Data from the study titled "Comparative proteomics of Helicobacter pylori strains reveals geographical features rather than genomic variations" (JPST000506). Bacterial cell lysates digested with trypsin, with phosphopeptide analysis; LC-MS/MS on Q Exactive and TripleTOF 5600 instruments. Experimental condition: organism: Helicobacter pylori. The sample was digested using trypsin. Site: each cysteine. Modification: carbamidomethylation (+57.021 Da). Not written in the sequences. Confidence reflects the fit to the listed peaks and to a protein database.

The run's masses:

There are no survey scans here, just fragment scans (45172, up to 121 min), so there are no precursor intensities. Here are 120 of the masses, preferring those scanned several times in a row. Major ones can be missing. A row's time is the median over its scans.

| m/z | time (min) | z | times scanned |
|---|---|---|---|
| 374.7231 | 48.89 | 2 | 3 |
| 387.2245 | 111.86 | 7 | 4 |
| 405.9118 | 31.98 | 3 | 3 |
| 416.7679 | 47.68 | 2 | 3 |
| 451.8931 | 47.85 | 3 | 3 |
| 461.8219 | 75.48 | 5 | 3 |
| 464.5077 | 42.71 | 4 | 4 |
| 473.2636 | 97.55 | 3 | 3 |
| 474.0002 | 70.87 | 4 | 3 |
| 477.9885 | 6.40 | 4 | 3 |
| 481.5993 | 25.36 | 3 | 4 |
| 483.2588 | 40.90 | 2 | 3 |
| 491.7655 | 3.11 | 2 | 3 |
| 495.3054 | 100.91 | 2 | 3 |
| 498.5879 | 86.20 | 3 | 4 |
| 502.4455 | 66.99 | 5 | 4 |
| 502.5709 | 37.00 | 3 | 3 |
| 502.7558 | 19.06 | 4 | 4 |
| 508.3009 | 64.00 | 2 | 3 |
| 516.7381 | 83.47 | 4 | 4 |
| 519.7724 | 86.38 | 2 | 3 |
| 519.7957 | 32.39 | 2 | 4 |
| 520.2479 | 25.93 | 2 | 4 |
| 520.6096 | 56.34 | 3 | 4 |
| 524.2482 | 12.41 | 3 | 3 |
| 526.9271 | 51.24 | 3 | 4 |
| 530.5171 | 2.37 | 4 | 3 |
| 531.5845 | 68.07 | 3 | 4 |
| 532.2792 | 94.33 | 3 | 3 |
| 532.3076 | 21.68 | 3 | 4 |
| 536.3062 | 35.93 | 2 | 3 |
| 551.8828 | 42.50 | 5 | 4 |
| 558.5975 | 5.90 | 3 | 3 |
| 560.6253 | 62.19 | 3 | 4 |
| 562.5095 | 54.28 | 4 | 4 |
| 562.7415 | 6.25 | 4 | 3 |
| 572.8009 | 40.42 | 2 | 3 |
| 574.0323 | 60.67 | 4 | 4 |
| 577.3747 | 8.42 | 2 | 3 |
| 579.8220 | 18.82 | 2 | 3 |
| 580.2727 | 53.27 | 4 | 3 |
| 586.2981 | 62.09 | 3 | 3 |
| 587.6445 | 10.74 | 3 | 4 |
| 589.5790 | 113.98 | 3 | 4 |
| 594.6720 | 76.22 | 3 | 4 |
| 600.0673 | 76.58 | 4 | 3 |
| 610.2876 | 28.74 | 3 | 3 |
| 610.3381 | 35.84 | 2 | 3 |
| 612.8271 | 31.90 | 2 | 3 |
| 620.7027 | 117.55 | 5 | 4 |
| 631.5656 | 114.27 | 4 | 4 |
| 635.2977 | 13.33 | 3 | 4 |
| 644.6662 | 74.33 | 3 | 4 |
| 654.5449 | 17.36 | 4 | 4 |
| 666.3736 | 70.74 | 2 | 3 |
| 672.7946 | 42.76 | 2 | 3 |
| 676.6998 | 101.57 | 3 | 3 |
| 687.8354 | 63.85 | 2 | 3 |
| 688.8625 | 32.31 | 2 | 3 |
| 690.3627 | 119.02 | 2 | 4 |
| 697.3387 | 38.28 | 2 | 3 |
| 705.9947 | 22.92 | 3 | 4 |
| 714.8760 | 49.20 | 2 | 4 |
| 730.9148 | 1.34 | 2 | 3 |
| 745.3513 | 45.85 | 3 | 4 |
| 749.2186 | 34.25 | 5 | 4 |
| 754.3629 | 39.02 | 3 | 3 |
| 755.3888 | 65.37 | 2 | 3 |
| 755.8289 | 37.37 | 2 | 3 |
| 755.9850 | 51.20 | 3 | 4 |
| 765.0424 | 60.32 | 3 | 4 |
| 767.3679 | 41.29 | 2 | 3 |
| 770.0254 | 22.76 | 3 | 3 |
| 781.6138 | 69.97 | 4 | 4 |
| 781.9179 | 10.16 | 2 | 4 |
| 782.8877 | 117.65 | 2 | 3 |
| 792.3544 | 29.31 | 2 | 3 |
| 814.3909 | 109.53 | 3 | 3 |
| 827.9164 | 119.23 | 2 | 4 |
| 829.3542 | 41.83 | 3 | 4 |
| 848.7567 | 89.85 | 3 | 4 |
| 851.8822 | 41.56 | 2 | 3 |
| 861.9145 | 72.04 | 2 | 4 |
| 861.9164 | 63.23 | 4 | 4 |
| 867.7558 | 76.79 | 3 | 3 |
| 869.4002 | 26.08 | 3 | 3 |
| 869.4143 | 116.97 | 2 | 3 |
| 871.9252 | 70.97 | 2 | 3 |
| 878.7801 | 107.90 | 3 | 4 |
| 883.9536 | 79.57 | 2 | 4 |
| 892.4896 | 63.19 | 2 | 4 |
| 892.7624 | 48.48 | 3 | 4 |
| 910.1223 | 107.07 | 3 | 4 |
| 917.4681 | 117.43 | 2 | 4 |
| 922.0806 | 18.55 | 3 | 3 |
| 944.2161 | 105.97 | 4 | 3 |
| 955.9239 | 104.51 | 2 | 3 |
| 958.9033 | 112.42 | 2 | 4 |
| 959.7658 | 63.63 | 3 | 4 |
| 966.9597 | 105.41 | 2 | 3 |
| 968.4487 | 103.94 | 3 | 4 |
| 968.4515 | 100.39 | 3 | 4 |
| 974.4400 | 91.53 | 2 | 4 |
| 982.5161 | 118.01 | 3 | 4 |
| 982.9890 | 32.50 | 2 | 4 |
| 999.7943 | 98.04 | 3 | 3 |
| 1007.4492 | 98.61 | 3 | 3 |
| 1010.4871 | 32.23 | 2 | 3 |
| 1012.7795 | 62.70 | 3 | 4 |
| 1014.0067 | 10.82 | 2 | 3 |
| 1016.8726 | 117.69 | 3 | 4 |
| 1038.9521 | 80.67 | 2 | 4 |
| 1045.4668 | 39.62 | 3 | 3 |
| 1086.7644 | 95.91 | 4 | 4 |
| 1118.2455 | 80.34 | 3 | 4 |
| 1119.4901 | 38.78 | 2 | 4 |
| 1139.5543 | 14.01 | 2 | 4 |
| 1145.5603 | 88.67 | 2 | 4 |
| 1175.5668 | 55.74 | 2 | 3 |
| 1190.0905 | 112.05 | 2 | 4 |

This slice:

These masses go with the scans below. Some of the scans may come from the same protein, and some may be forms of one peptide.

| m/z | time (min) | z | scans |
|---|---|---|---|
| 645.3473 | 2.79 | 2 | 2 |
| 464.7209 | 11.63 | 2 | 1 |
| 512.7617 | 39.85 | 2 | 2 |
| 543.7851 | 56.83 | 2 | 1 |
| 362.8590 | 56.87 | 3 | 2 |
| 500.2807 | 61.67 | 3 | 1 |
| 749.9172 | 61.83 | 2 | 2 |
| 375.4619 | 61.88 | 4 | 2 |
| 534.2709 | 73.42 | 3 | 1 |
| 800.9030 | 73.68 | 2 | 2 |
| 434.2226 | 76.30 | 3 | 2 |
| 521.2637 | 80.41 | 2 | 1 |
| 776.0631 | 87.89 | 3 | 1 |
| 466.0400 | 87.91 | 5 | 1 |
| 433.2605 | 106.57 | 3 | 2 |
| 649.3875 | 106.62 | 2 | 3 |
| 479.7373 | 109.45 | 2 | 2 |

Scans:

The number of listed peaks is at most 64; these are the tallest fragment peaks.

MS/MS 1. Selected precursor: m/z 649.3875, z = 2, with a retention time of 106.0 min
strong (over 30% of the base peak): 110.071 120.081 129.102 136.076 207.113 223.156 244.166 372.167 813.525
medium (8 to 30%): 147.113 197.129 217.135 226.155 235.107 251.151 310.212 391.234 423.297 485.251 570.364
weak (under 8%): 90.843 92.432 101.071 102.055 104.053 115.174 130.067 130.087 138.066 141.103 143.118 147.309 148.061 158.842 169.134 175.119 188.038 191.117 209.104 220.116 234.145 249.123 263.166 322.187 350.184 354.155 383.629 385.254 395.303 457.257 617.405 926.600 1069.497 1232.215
Possible identities: {"YAHIPVILFPK": "99%"}
Source protein: Uroporphyrinogen decarboxylase (hemE, O25325)
Fragment matches: immonium H at 110.071, immonium F at 120.081, y1-H2O at 129.102, y1-NH3 at 130.087, immonium Y at 136.076, y1 at 147.113, int. PV-CO at 169.134, int. PV at 197.129, a2 at 207.113, int. AH at 209.104, int. HI-CO at 223.156, y2-H2O at 226.155, b2 at 235.107, y2 at 244.166, int. HI at 251.151, int. IPV at 310.212, int. AHI at 322.187, b3-H2O at 354.155, b3 at 372.167, y3 at 391.234, int. IPVI at 423.297, a4 at 457.257, b4 at 485.251, int. PVILF at 570.364, y5 at 617.405, y7 at 813.525, y8 at 926.600

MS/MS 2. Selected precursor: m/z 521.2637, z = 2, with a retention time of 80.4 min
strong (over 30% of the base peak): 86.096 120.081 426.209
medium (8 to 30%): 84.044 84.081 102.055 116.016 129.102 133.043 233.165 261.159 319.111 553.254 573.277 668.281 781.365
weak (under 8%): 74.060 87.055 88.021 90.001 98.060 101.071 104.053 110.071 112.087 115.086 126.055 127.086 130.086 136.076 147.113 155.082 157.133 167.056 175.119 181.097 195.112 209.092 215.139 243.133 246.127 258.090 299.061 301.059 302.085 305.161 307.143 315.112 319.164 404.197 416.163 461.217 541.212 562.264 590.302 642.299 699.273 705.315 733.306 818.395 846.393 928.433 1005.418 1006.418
Possible identities: {"IFIDACFR": "99%"}
Source protein: Uroporphyrinogen decarboxylase (hemE, O25325)
Fragment matches: immonium L/I at 86.096, immonium R-NH3 at 112.087, immonium F at 120.081, immonium C(cam) at 133.043, y1 at 175.119, a2 at 233.165, b2 at 261.159, y2-NH3 at 305.161, y4 at 553.254, y5 at 668.281, y6 at 781.365, y7 at 928.433

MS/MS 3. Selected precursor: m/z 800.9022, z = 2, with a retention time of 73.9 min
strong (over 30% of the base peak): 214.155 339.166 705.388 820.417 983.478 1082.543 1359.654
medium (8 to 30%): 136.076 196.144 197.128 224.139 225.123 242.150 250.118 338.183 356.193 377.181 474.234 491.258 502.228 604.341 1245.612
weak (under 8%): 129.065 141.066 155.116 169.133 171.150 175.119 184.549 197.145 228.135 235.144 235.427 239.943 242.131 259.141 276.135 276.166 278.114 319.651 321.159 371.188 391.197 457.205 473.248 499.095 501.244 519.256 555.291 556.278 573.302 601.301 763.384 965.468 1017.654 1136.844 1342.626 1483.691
Possible identities: {"QLNYVYDTISQTR": "99%"}
Source protein: Uroporphyrinogen decarboxylase (hemE, O25325)
Fragment matches: immonium Y at 136.076, y1 at 175.119, a2 at 214.155, b2-H2O at 224.139, b2-NH3 at 225.123, int. LN at 228.135, b2 at 242.150, int. NY-CO at 250.118, y2-NH3 at 259.141, y2 at 276.166, int. NY at 278.114, b3-H2O at 338.183, b3-NH3 at 339.166, b3 at 356.193, int. NYV at 377.181, int. LNY at 391.197, y4-H2O at 473.248, y4-NH3 at 474.234, y4 at 491.258, b4-H2O at 501.244, b4-NH3 at 502.228, b4 at 519.256, b5-NH3 at 601.301, y5 at 604.341, y6 at 705.388, b6-H2O at 763.384, y7 at 820.417, y8-H2O at 965.468, y8 at 983.478, y9 at 1082.543, y10 at 1245.612, y11-NH3 at 1342.626, y11 at 1359.654

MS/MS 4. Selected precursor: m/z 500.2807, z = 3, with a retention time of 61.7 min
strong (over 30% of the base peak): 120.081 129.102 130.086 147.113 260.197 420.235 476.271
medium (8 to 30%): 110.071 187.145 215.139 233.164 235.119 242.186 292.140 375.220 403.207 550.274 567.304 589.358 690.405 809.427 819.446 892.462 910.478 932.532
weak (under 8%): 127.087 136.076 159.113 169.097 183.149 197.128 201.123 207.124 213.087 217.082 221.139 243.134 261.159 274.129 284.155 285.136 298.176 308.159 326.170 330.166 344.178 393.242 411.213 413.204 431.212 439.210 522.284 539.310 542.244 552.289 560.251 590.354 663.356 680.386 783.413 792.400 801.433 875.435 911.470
Possible identities: {"KGPHFLETITDLK": "99%"}
Source protein: Uroporphyrinogen decarboxylase (hemE, O25325)
Fragment matches: immonium H at 110.071, immonium F at 120.081, y1-H2O at 129.102, y1-NH3 at 130.086, y1 at 147.113, b2-NH3 at 169.097, int. TI-CO at 187.145, int. TI-H2O at 197.128, int. PH-CO at 207.124, int. TI at 215.139, int. TD at 217.082, int. FL-CO at 233.164, int. PH at 235.119, y2-H2O at 242.186, int. LE at 243.134, y2 at 260.197, int. FL at 261.159, b5++ at 284.155, int. HF at 285.136, int. GPH at 292.140, int. ITD at 330.166, y3 at 375.220, b4-NH3 at 403.207, b4 at 420.235, int. TITD at 431.212, int. GPHF at 439.210, y4 at 476.271, a5 at 539.310, b5-NH3 at 550.274, b5 at 567.304, y5 at 589.358, b6-NH3 at 663.356, b6 at 680.386, y6 at 690.405, b7-NH3 at 792.400, y7-H2O at 801.433, b7 at 809.427, y7 at 819.446, b8-H2O at 892.462, b8 at 910.478, y8 at 932.532

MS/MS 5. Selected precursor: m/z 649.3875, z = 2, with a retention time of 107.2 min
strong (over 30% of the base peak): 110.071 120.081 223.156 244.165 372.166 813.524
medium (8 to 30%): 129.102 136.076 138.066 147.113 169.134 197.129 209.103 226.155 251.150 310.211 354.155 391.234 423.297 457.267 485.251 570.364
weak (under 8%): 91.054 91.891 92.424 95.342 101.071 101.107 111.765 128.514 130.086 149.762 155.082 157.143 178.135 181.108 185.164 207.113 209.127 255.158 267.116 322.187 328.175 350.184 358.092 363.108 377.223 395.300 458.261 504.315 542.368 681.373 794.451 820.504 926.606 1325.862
The same precursor as scan 1. The peaks in common include scan 1's b3, b4, y1, y2, y3, y7 and y8.
Possible identities: {"YAHIPVILFPK": "99%"}
Source protein: Uroporphyrinogen decarboxylase (hemE, O25325)
Fragment matches: immonium K at 101.107, immonium H at 110.071, immonium F at 120.081, y1-H2O at 129.102, y1-NH3 at 130.086, immonium Y at 136.076, y1 at 147.113, int. PV-CO at 169.134, int. AH-CO at 181.108, int. PV at 197.129, a2 at 207.113, int. AH at 209.103, int. HI-CO at 223.156, y2-H2O at 226.155, y2 at 244.165, int. HI at 251.150, int. IPV at 310.211, int. AHI at 322.187, b3-H2O at 354.155, b3 at 372.166, y3 at 391.234, int. IPVI at 423.297, b4 at 485.251, y4 at 504.315, int. PVILF at 570.364, b6 at 681.373, b7 at 794.451, y7 at 813.524, y8 at 926.606

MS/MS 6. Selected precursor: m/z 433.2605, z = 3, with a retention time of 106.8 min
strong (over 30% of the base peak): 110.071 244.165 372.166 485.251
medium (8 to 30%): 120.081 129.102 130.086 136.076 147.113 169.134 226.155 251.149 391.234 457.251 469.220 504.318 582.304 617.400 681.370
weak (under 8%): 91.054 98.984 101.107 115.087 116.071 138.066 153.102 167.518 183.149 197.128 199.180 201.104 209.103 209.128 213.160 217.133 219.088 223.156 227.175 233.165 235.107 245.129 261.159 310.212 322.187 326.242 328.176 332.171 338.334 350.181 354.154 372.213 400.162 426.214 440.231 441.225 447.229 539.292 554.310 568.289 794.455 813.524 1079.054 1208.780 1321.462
Same neutral mass as scan 1, in a different charge state. Recurring here: scan 1's b2, b3, b4, y1, y2, y3, y5 and y7.
Possible identities: {"YAHIPVILFPK": "99%"}
Source protein: Uroporphyrinogen decarboxylase (hemE, O25325)
Fragment matches: immonium K at 101.107, immonium H at 110.071, immonium F at 120.081, y1-H2O at 129.102, y1-NH3 at 130.086, immonium Y at 136.076, y1 at 147.113, int. PV-CO at 169.134, int. PV at 197.128, int. IL-CO at 199.180, int. AH at 209.103, int. VI at 213.160, int. FP-CO at 217.133, int. HI-CO at 223.156, y2-H2O at 226.155, int. IL at 227.175, int. LF-CO at 233.165, b2 at 235.107, y2 at 244.165, int. FP at 245.129, int. HI at 251.149, int. LF at 261.159, int. IPV at 310.212, int. AHI at 322.187, int. VIL at 326.242, b3-H2O at 354.154, b3 at 372.166, y3 at 391.234, b4 at 485.251, y4 at 504.318, a5 at 554.310, b5 at 582.304, y5 at 617.400, b6 at 681.370, b7 at 794.455, y7 at 813.524

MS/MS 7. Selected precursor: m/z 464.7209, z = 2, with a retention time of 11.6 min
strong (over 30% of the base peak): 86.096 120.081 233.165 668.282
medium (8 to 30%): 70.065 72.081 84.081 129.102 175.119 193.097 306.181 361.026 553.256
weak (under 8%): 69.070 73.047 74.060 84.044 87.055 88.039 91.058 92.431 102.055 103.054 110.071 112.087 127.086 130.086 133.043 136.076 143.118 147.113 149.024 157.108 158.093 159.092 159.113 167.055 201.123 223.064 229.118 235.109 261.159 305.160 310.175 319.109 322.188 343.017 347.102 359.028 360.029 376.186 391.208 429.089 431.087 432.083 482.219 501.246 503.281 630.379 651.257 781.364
Against scan 2, the neutral mass is about 113.09 Da lighter. Shared peaks include scan 2's y1, y4, y5 and y6.
Possible identities: {"FIDACFR": "99%"}
Source protein: Uroporphyrinogen decarboxylase (hemE, O25325)
Fragment matches: immonium L/I at 86.096, immonium D at 88.039, immonium R-NH3 at 112.087, immonium F at 120.081, immonium C(cam) at 133.043, y1-H2O at 157.108, y1-NH3 at 158.093, y1 at 175.119, int. ID-CO at 201.123, int. ID at 229.118, a2 at 233.165, b2 at 261.159, y2-NH3 at 305.160, y2 at 322.188, int. DAC at 347.102, b3 at 376.186, y3 at 482.219, y4 at 553.256, y5-NH3 at 651.257, y5 at 668.282, y6 at 781.364

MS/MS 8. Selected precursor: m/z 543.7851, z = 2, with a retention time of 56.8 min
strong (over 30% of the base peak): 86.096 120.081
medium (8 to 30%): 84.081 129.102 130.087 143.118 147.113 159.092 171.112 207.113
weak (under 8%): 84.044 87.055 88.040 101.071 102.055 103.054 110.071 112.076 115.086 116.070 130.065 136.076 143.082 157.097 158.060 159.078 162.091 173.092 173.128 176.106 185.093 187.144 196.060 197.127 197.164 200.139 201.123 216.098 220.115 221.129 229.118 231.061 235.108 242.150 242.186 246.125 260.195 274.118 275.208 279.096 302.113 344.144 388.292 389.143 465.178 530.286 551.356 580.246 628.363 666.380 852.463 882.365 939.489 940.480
Possible identities: {"FSWDYLKK": "99%"}
Source protein: Uroporphyrinogen decarboxylase (hemE, O25325)
Fragment matches: immonium K-NH3 at 84.081, immonium L/I at 86.096, immonium D at 88.040, immonium F at 120.081, y1-H2O at 129.102, y1-NH3 at 130.087, immonium Y at 136.076, y1 at 147.113, immonium W at 159.092, a2 at 207.113, b2 at 235.108, int. LK at 242.186, int. SW-CO at 246.125, int. SW at 274.118, y2 at 275.208, int. DY at 279.096, int. WD at 302.113, y3 at 388.292, int. SWD at 389.143, int. WDY at 465.178, y4 at 551.356, y5 at 666.380, y6 at 852.463, y7 at 939.489

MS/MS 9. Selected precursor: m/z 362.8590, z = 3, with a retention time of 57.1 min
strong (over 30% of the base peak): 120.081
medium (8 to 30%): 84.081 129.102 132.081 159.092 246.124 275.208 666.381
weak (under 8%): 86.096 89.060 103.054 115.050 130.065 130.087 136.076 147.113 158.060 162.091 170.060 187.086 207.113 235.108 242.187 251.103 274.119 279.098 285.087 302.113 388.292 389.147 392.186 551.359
Same neutral mass as scan 8, in a different charge state and at about the same time. The peaks in common include that scan's b2, y1, y2, y3, y4 and y5.
Possible identities: {"FSWDYLKK": "99%"}
Source protein: Uroporphyrinogen decarboxylase (hemE, O25325)
Fragment matches: immonium K-NH3 at 84.081, immonium L/I at 86.096, immonium F at 120.081, y1-H2O at 129.102, y1-NH3 at 130.087, immonium Y at 136.076, y1 at 147.113, immonium W at 159.092, a2 at 207.113, b2 at 235.108, int. LK at 242.187, int. SW-CO at 246.124, int. DY-CO at 251.103, int. SW at 274.119, y2 at 275.208, int. DY at 279.098, int. WD at 302.113, y3 at 388.292, int. SWD at 389.147, y4 at 551.359, y5 at 666.381

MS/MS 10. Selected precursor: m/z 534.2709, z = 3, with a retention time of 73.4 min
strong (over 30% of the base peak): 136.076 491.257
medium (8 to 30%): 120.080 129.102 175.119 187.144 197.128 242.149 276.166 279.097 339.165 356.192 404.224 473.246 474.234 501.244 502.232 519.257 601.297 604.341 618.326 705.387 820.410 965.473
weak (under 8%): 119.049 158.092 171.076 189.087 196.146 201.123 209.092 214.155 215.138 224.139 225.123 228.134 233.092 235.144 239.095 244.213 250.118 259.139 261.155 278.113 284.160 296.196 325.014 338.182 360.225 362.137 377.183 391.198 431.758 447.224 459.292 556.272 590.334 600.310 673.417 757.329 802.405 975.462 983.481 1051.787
The same neutral mass as scan 3, at another charge. Recurring here: that scan's b4, y1, y2, y4, y5, y6, y7 and y8.
Possible identities: {"QLNYVYDTISQTR": "99%"}
Source protein: Uroporphyrinogen decarboxylase (hemE, O25325)
Fragment matches: immonium Y at 136.076, y1-NH3 at 158.092, y1 at 175.119, int. TI-CO at 187.144, int. TI-H2O at 197.128, int. IS at 201.123, a2 at 214.155, int. TI at 215.138, b2-H2O at 224.139, b2-NH3 at 225.123, int. LN at 228.134, b2 at 242.149, int. NY-CO at 250.118, y2-NH3 at 259.139, y2 at 276.166, int. NY at 278.113, int. YD at 279.097, b3-H2O at 338.182, b3-NH3 at 339.165, b3 at 356.192, int. NYV at 377.183, int. LNY at 391.198, y3 at 404.224, y4-H2O at 473.246, y4-NH3 at 474.234, y4 at 491.257, b4-H2O at 501.244, b4-NH3 at 502.232, b4 at 519.257, b5-H2O at 600.310, b5-NH3 at 601.297, y5 at 604.341, b5 at 618.326, y6 at 705.387, y7-H2O at 802.405, y7 at 820.410, y8-H2O at 965.473, y8 at 983.481

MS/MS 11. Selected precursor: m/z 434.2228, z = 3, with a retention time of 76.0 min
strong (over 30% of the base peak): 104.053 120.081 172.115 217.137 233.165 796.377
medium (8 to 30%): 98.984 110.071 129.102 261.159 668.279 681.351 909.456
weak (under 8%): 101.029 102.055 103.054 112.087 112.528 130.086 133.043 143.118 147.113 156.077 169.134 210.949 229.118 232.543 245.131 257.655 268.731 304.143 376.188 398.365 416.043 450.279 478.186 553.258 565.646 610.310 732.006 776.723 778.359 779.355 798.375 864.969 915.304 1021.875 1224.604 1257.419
Possible identities: {"MIFIDACFRK": "99%"}
Source protein: Uroporphyrinogen decarboxylase (hemE, O25325)
Fragment matches: immonium M at 104.053, immonium R-NH3 at 112.087, immonium F at 120.081, y1-H2O at 129.102, y1-NH3 at 130.086, immonium C(cam) at 133.043, y1 at 147.113, a2 at 217.137, int. ID at 229.118, int. IF-CO at 233.165, b2 at 245.131, int. IF at 261.159, int. FID at 376.188, y3 at 450.279, y4 at 610.310, y5 at 681.351, y6-H2O at 778.359, y6-NH3 at 779.355, y6 at 796.377, y7 at 909.456

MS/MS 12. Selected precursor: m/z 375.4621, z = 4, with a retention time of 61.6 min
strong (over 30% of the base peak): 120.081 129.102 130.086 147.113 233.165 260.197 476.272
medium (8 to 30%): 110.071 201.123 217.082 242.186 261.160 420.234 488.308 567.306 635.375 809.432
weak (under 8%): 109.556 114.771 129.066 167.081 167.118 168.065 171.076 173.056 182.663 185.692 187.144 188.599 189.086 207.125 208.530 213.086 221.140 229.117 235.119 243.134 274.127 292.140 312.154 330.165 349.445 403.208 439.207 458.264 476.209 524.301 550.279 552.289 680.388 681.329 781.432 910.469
The same neutral mass as scan 4, in a different charge state and at about the same time. Recurring here: that scan's b4, b5, b6, b7, b8, y1, y2 and y4.
Possible identities: {"KGPHFLETITDLK": "99%"}
Source protein: Uroporphyrinogen decarboxylase (hemE, O25325)
Fragment matches: immonium H at 110.071, immonium F at 120.081, y1-H2O at 129.102, y1-NH3 at 130.086, y1 at 147.113, int. TD-CO at 189.086, int. DL-CO at 201.123, int. PH-CO at 207.125, int. TD at 217.082, int. DL at 229.117, int. FL-CO at 233.165, int. PH at 235.119, y2-H2O at 242.186, int. LE at 243.134, y2 at 260.197, int. FL at 261.160, int. GPH at 292.140, int. ITD-H2O at 312.154, int. ITD at 330.165, b4-NH3 at 403.208, b4 at 420.234, int. GPHF at 439.207, y4-H2O at 458.264, y4 at 476.272, b5-NH3 at 550.279, b5 at 567.306, b6 at 680.388, a7 at 781.432, b7 at 809.432, b8 at 910.469

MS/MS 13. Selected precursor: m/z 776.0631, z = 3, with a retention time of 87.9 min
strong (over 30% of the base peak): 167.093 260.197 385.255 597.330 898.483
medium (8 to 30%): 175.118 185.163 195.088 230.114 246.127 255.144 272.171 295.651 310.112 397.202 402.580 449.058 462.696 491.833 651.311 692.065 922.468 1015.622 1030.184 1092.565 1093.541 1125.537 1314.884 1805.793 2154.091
Possible identities: {"VMGHQGHIFNLGHGMLPDLPR": "90%"}
Source protein: a variant or close relative of Uroporphyrinogen decarboxylase (hemE, O25325)
Fragment matches: y1 at 175.118, y2-NH3 at 255.144, y2 at 272.171, y3 at 385.255, y5 at 597.330, y8 at 898.483, y10 at 1092.565

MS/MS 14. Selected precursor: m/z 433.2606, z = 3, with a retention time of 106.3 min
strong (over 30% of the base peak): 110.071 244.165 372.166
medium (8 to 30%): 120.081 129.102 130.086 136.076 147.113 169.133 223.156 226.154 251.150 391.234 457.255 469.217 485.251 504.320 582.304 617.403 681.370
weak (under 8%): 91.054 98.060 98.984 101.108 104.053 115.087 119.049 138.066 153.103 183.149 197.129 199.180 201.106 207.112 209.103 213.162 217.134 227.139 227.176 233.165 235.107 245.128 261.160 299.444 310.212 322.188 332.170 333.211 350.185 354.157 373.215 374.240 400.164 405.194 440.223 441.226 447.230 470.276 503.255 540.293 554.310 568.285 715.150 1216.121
Same precursor as scan 6. Shared peaks include scan 6's b4, b5, b6, y1, y2, y3, y4 and y5.
Possible identities: {"YAHIPVILFPK": "99%"}
Source protein: Uroporphyrinogen decarboxylase (hemE, O25325)
Fragment matches: immonium K at 101.108, immonium H at 110.071, immonium F at 120.081, y1-H2O at 129.102, y1-NH3 at 130.086, immonium Y at 136.076, y1 at 147.113, int. PV-CO at 169.133, int. PV at 197.129, int. IL-CO at 199.180, a2 at 207.112, int. AH at 209.103, int. FP-CO at 217.134, int. HI-CO at 223.156, y2-H2O at 226.154, y2-NH3 at 227.139, int. IL at 227.176, int. LF-CO at 233.165, b2 at 235.107, y2 at 244.165, int. FP at 245.128, int. HI at 251.150, int. LF at 261.160, int. IPV at 310.212, int. AHI at 322.188, b3-H2O at 354.157, b3 at 372.166, y3 at 391.234, a4 at 457.255, b4 at 485.251, y4 at 504.320, a5 at 554.310, b5 at 582.304, y5 at 617.403, b6 at 681.370

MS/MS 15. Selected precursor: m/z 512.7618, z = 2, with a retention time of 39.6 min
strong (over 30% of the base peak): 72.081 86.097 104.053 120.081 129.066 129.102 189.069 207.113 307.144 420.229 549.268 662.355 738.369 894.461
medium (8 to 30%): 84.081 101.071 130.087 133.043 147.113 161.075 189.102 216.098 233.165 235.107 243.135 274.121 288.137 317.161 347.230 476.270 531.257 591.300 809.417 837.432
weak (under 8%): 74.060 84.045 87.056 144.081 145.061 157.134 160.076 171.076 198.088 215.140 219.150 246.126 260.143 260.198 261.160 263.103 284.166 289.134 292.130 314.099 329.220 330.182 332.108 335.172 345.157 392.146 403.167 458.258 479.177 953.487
Possible identities: {"AGSFLELCK": "99%"}
Source protein: Uroporphyrinogen decarboxylase (hemE, O25325)
Fragment matches: immonium E-H2O at 84.045, immonium K-NH3 at 84.081, immonium L/I at 86.097, a2 at 101.071, immonium F at 120.081, b2 at 129.066, y1-H2O at 129.102, y1-NH3 at 130.087, immonium C(cam) at 133.043, int. GS at 145.061, y1 at 147.113, b3-H2O at 198.088, int. SF-CO at 207.113, int. LE-CO at 215.140, b3 at 216.098, int. FL-CO at 233.165, int. SF at 235.107, int. LE at 243.135, int. LC-CO at 246.126, int. FL at 261.160, int. LC at 274.121, y2-H2O at 289.134, int. GSF at 292.130, y2 at 307.144, b4-H2O at 345.157, int. ELC at 403.167, y3 at 420.229, y4-H2O at 531.257, y4 at 549.268, y5 at 662.355, y6 at 809.417, y8 at 953.487

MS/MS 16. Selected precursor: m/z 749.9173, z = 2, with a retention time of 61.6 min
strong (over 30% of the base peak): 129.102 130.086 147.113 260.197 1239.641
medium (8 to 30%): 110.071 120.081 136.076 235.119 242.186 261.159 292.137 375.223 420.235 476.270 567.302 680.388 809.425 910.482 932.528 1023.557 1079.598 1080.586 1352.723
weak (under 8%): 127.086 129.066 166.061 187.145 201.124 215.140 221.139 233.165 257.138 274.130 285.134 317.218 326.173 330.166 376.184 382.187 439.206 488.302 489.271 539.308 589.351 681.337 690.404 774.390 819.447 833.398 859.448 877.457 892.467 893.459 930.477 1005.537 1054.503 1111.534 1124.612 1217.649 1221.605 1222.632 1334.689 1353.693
Same neutral mass as scan 4, in a different charge state and at about the same time. Shared peaks include scan 4's y1, y2, y3, y4, y5, y6, y7 and y8.
Possible identities: {"KGPHFLETITDLK": "99%"}
Source protein: Uroporphyrinogen decarboxylase (hemE, O25325)
Fragment matches: immonium H at 110.071, immonium F at 120.081, y1-H2O at 129.102, y1-NH3 at 130.086, y1 at 147.113, int. TI-CO at 187.145, int. TI at 215.140, int. FL-CO at 233.165, int. PH at 235.119, y2-H2O at 242.186, int. HF-CO at 257.138, y2 at 260.197, int. FL at 261.159, int. HF at 285.134, int. ITD at 330.166, y3 at 375.223, int. PHF at 382.187, b4 at 420.235, int. GPHF at 439.206, y4 at 476.270, a5 at 539.308, b5 at 567.302, y5 at 589.351, b6 at 680.388, y6 at 690.404, b7 at 809.425, y7 at 819.447, b8-H2O at 892.467, b8-NH3 at 893.459, b8 at 910.482, y8 at 932.528, b9 at 1023.557, y9 at 1079.598, b10 at 1124.612, b11 at 1239.641, b12 at 1352.723, y12-NH3 at 1353.693

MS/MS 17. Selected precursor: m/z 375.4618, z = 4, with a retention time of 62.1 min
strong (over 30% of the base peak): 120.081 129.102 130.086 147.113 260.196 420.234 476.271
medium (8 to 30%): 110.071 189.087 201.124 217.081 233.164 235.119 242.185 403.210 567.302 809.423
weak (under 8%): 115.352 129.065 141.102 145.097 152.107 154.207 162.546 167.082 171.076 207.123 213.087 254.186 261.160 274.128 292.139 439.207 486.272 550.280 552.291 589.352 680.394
Same precursor as scan 12. Shared peaks include that scan's b4, b5, b6, b7, y1, y2 and y4.
Possible identities: {"KGPHFLETITDLK": "99%"}
Source protein: Uroporphyrinogen decarboxylase (hemE, O25325)
Fragment matches: immonium H at 110.071, immonium F at 120.081, y1-H2O at 129.102, y1-NH3 at 130.086, y1 at 147.113, int. TD-CO at 189.087, int. PH-CO at 207.123, int. TD at 217.081, int. FL-CO at 233.164, int. PH at 235.119, y2-H2O at 242.185, y2 at 260.196, int. FL at 261.160, int. GPH at 292.139, b4-NH3 at 403.210, b4 at 420.234, int. GPHF at 439.207, y4 at 476.271, b5-NH3 at 550.280, b5 at 567.302, y5 at 589.352, b6 at 680.394, b7 at 809.423

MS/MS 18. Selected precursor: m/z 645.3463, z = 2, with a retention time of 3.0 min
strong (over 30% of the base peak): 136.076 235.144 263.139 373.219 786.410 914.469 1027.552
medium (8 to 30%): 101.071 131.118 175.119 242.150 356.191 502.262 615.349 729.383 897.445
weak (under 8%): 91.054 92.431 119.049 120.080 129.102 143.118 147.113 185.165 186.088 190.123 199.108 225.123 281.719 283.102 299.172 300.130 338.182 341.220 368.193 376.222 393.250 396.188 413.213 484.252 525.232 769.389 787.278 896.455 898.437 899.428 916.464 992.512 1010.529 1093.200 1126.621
Possible identities: {"YVLQGNLEPTR": "99%"}
Source protein: Uroporphyrinogen decarboxylase (hemE, O25325)
Fragment matches: immonium Q at 101.071, immonium Y at 136.076, y1 at 175.119, int. QG at 186.088, int. PT at 199.108, a2 at 235.144, int. LQ at 242.150, b2 at 263.139, y5-H2O++ at 299.172, int. QGN at 300.130, int. VLQ at 341.220, y3-NH3 at 356.191, y3 at 373.219, b3 at 376.222, int. LQGN at 413.213, y4-H2O at 484.252, y4 at 502.262, y5 at 615.349, y6 at 729.383, y7-NH3 at 769.389, y7 at 786.410, y8-H2O at 896.455, y8-NH3 at 897.445, y8 at 914.469, y9-NH3 at 1010.529, y9 at 1027.552, y10 at 1126.621

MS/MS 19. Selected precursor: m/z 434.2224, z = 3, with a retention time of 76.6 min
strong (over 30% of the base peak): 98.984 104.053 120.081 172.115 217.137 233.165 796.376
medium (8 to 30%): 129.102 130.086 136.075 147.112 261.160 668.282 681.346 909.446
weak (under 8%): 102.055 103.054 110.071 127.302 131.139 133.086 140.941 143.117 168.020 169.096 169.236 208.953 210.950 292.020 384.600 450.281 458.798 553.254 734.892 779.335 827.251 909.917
The same precursor as scan 11. Shared peaks include scan 11's y1, y3, y5, y6 and y7.
Possible identities: {"MIFIDACFRK": "98%"}
Source protein: Uroporphyrinogen decarboxylase (hemE, O25325)
Fragment matches: immonium M at 104.053, immonium F at 120.081, y1-H2O at 129.102, y1-NH3 at 130.086, y1 at 147.112, a2 at 217.137, int. IF-CO at 233.165, int. IF at 261.160, y3 at 450.281, y5 at 681.346, y6 at 796.376, y7 at 909.446

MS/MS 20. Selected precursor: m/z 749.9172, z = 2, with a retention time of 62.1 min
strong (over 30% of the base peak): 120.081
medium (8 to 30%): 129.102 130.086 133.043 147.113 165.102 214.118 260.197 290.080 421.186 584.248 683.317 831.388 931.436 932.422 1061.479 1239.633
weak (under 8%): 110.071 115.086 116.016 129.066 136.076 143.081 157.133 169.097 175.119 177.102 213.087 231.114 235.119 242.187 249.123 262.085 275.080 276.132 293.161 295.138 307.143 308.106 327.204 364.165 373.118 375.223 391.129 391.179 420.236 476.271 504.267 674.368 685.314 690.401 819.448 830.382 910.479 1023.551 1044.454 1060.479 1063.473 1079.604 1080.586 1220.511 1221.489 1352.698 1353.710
Same precursor as scan 16. Shared peaks include scan 16's b11, y1, y2, y3, y4, y6, y7 and y9.
Possible identities: {"KGPHFLETITDLK": "99%"}
Source protein: Uroporphyrinogen decarboxylase (hemE, O25325)
Fragment matches: immonium H at 110.071, immonium F at 120.081, y1-H2O at 129.102, y1-NH3 at 130.086, y1 at 147.113, b2-NH3 at 169.097, int. PH at 235.119, y2-H2O at 242.187, y2 at 260.197, y3 at 375.223, b4 at 420.236, y4 at 476.271, y6 at 690.401, y7 at 819.448, b8 at 910.479, b9 at 1023.551, y9 at 1079.604, b11 at 1239.633, y12-NH3 at 1353.710

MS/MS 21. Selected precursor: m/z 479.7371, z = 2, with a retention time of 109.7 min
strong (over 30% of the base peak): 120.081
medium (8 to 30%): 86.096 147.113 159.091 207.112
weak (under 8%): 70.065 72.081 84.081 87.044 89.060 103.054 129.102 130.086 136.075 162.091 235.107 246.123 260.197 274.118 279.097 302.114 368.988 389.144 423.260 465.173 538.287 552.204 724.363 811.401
Against scan 9, the neutral mass is about 128.10 Da lighter. Recurring here: scan 9's b2 and y1. Moved by the same mass: scan 9's y3 to 260.197 (y2 here), y4 to 423.260 (y3 here), y5 to 538.287 (y4 here).
Possible identities: {"FSWDYLK": "99%"}
Source protein: Uroporphyrinogen decarboxylase (hemE, O25325)
Fragment matches: immonium K-NH3 at 84.081, immonium L/I at 86.096, immonium F at 120.081, y1-H2O at 129.102, y1-NH3 at 130.086, immonium Y at 136.075, y1 at 147.113, immonium W at 159.091, a2 at 207.112, b2 at 235.107, int. SW-CO at 246.123, y2 at 260.197, int. SW at 274.118, int. DY at 279.097, int. WD at 302.114, int. SWD at 389.144, y3 at 423.260, int. WDY at 465.173, y4 at 538.287, y5 at 724.363, y6 at 811.401

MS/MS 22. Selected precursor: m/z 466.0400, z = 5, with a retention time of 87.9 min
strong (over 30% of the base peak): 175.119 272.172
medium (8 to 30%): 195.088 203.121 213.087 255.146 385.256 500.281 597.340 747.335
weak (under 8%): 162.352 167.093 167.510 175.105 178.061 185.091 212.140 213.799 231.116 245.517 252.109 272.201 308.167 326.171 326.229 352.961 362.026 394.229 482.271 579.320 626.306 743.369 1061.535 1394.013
The same neutral mass as scan 13, in a different charge state and at about the same time. Shared peaks include scan 13's y1, y2, y3 and y5.
Possible identities: {"VMGHQGHIFNLGHGMLPDLPR": "90%"}
Source protein: a variant or close relative of Uroporphyrinogen decarboxylase (hemE, O25325)
Fragment matches: int. GH-CO at 167.093, y1 at 175.119, int. PD-CO at 185.091, int. GH at 195.088, a2 at 203.121, int. PD at 213.087, b2 at 231.116, int. GHG at 252.109, y2-NH3 at 255.146, y2 at 272.172, int. LPD at 326.171, y3 at 385.256, y4-H2O at 482.271, y4 at 500.281, y5-H2O at 579.320, y5 at 597.340, b14++ at 743.369, b7 at 747.335

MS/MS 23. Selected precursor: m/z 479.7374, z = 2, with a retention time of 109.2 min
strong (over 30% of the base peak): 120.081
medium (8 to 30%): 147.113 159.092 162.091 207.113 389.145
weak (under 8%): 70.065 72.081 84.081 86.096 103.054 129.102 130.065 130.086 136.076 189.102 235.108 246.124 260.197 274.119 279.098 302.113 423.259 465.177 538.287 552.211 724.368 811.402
Same precursor as scan 21. The peaks in common include scan 21's b2, y1, y2, y3, y4, y5 and y6.
Possible identities: {"FSWDYLK": "99%"}
Source protein: Uroporphyrinogen decarboxylase (hemE, O25325)
Fragment matches: immonium K-NH3 at 84.081, immonium L/I at 86.096, immonium F at 120.081, y1-H2O at 129.102, y1-NH3 at 130.086, immonium Y at 136.076, y1 at 147.113, immonium W at 159.092, a2 at 207.113, b2 at 235.108, int. SW-CO at 246.124, y2 at 260.197, int. SW at 274.119, int. DY at 279.098, int. WD at 302.113, int. SWD at 389.145, y3 at 423.259, int. WDY at 465.177, y4 at 538.287, int. SWDY at 552.211, y5 at 724.368, y6 at 811.402

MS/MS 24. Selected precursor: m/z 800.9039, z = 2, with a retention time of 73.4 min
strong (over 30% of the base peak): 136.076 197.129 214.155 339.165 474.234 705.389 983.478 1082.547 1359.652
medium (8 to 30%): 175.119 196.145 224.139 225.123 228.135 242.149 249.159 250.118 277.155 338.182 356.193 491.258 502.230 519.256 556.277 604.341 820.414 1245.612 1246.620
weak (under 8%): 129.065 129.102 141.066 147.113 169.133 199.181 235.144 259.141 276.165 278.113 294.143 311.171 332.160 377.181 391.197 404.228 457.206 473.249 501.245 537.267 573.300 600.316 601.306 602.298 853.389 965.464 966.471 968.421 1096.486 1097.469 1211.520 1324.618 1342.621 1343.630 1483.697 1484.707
The same neutral mass as scan 10, at another charge and at about the same time. The peaks in common include scan 10's y1, y2, y3, y4, y5, y6, y7 and y8.
Possible identities: {"QLNYVYDTISQTR": "99%"}
Source protein: Uroporphyrinogen decarboxylase (hemE, O25325)
Fragment matches: immonium Y at 136.076, y1 at 175.119, a2 at 214.155, b2-H2O at 224.139, b2-NH3 at 225.123, int. LN at 228.135, b2 at 242.149, int. NY-CO at 250.118, y2-NH3 at 259.141, y2 at 276.165, int. NY at 278.113, b3-H2O at 338.182, b3-NH3 at 339.165, b3 at 356.193, int. NYV at 377.181, int. LNY at 391.197, y3 at 404.228, y4-H2O at 473.249, y4-NH3 at 474.234, y4 at 491.258, b4-H2O at 501.245, b4-NH3 at 502.230, b4 at 519.256, b5-H2O at 600.316, y5 at 604.341, y6 at 705.389, y7 at 820.414, y8-H2O at 965.464, y8 at 983.478, y9 at 1082.547, y10 at 1245.612, y10 isotope at 1246.620, y11-NH3 at 1342.621, y11 at 1359.652

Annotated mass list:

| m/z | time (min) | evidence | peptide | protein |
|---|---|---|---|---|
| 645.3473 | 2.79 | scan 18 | YVLQGNLEPTR | hemE |
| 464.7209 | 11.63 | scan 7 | FIDACFR | hemE |
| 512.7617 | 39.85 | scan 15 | AGSFLELCK | hemE |
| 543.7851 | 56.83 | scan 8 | FSWDYLKK | hemE |
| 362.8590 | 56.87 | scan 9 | FSWDYLKK | hemE |
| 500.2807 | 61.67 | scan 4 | KGPHFLETITDLK | hemE |
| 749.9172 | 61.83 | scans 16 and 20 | KGPHFLETITDLK | hemE |
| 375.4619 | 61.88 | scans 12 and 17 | KGPHFLETITDLK | hemE |
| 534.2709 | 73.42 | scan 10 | QLNYVYDTISQTR | hemE |
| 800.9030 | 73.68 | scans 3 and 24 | QLNYVYDTISQTR | hemE |
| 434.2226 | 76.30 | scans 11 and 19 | MIFIDACFRK | hemE |
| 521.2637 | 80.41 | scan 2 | IFIDACFR | hemE |
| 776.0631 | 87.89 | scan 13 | VMGHQGHIFNLGHGMLPDLPR | a variant or close relative of hemE |
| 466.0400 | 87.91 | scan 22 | VMGHQGHIFNLGHGMLPDLPR | a variant or close relative of hemE |
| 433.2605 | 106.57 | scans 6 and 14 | YAHIPVILFPK | hemE |
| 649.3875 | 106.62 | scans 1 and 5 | YAHIPVILFPK | hemE |
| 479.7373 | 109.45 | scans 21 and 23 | FSWDYLK | hemE |

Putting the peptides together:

- Scans 1, 2, 3, 4, 5, 6, 7, 8, 9, 10, 11, 12, 13, 14, 15, 16, 17, 18, 19, 20, 21, 22, 23 and 24: 11 peptides of Uroporphyrinogen decarboxylase (hemE, O25325) or of its close relatives.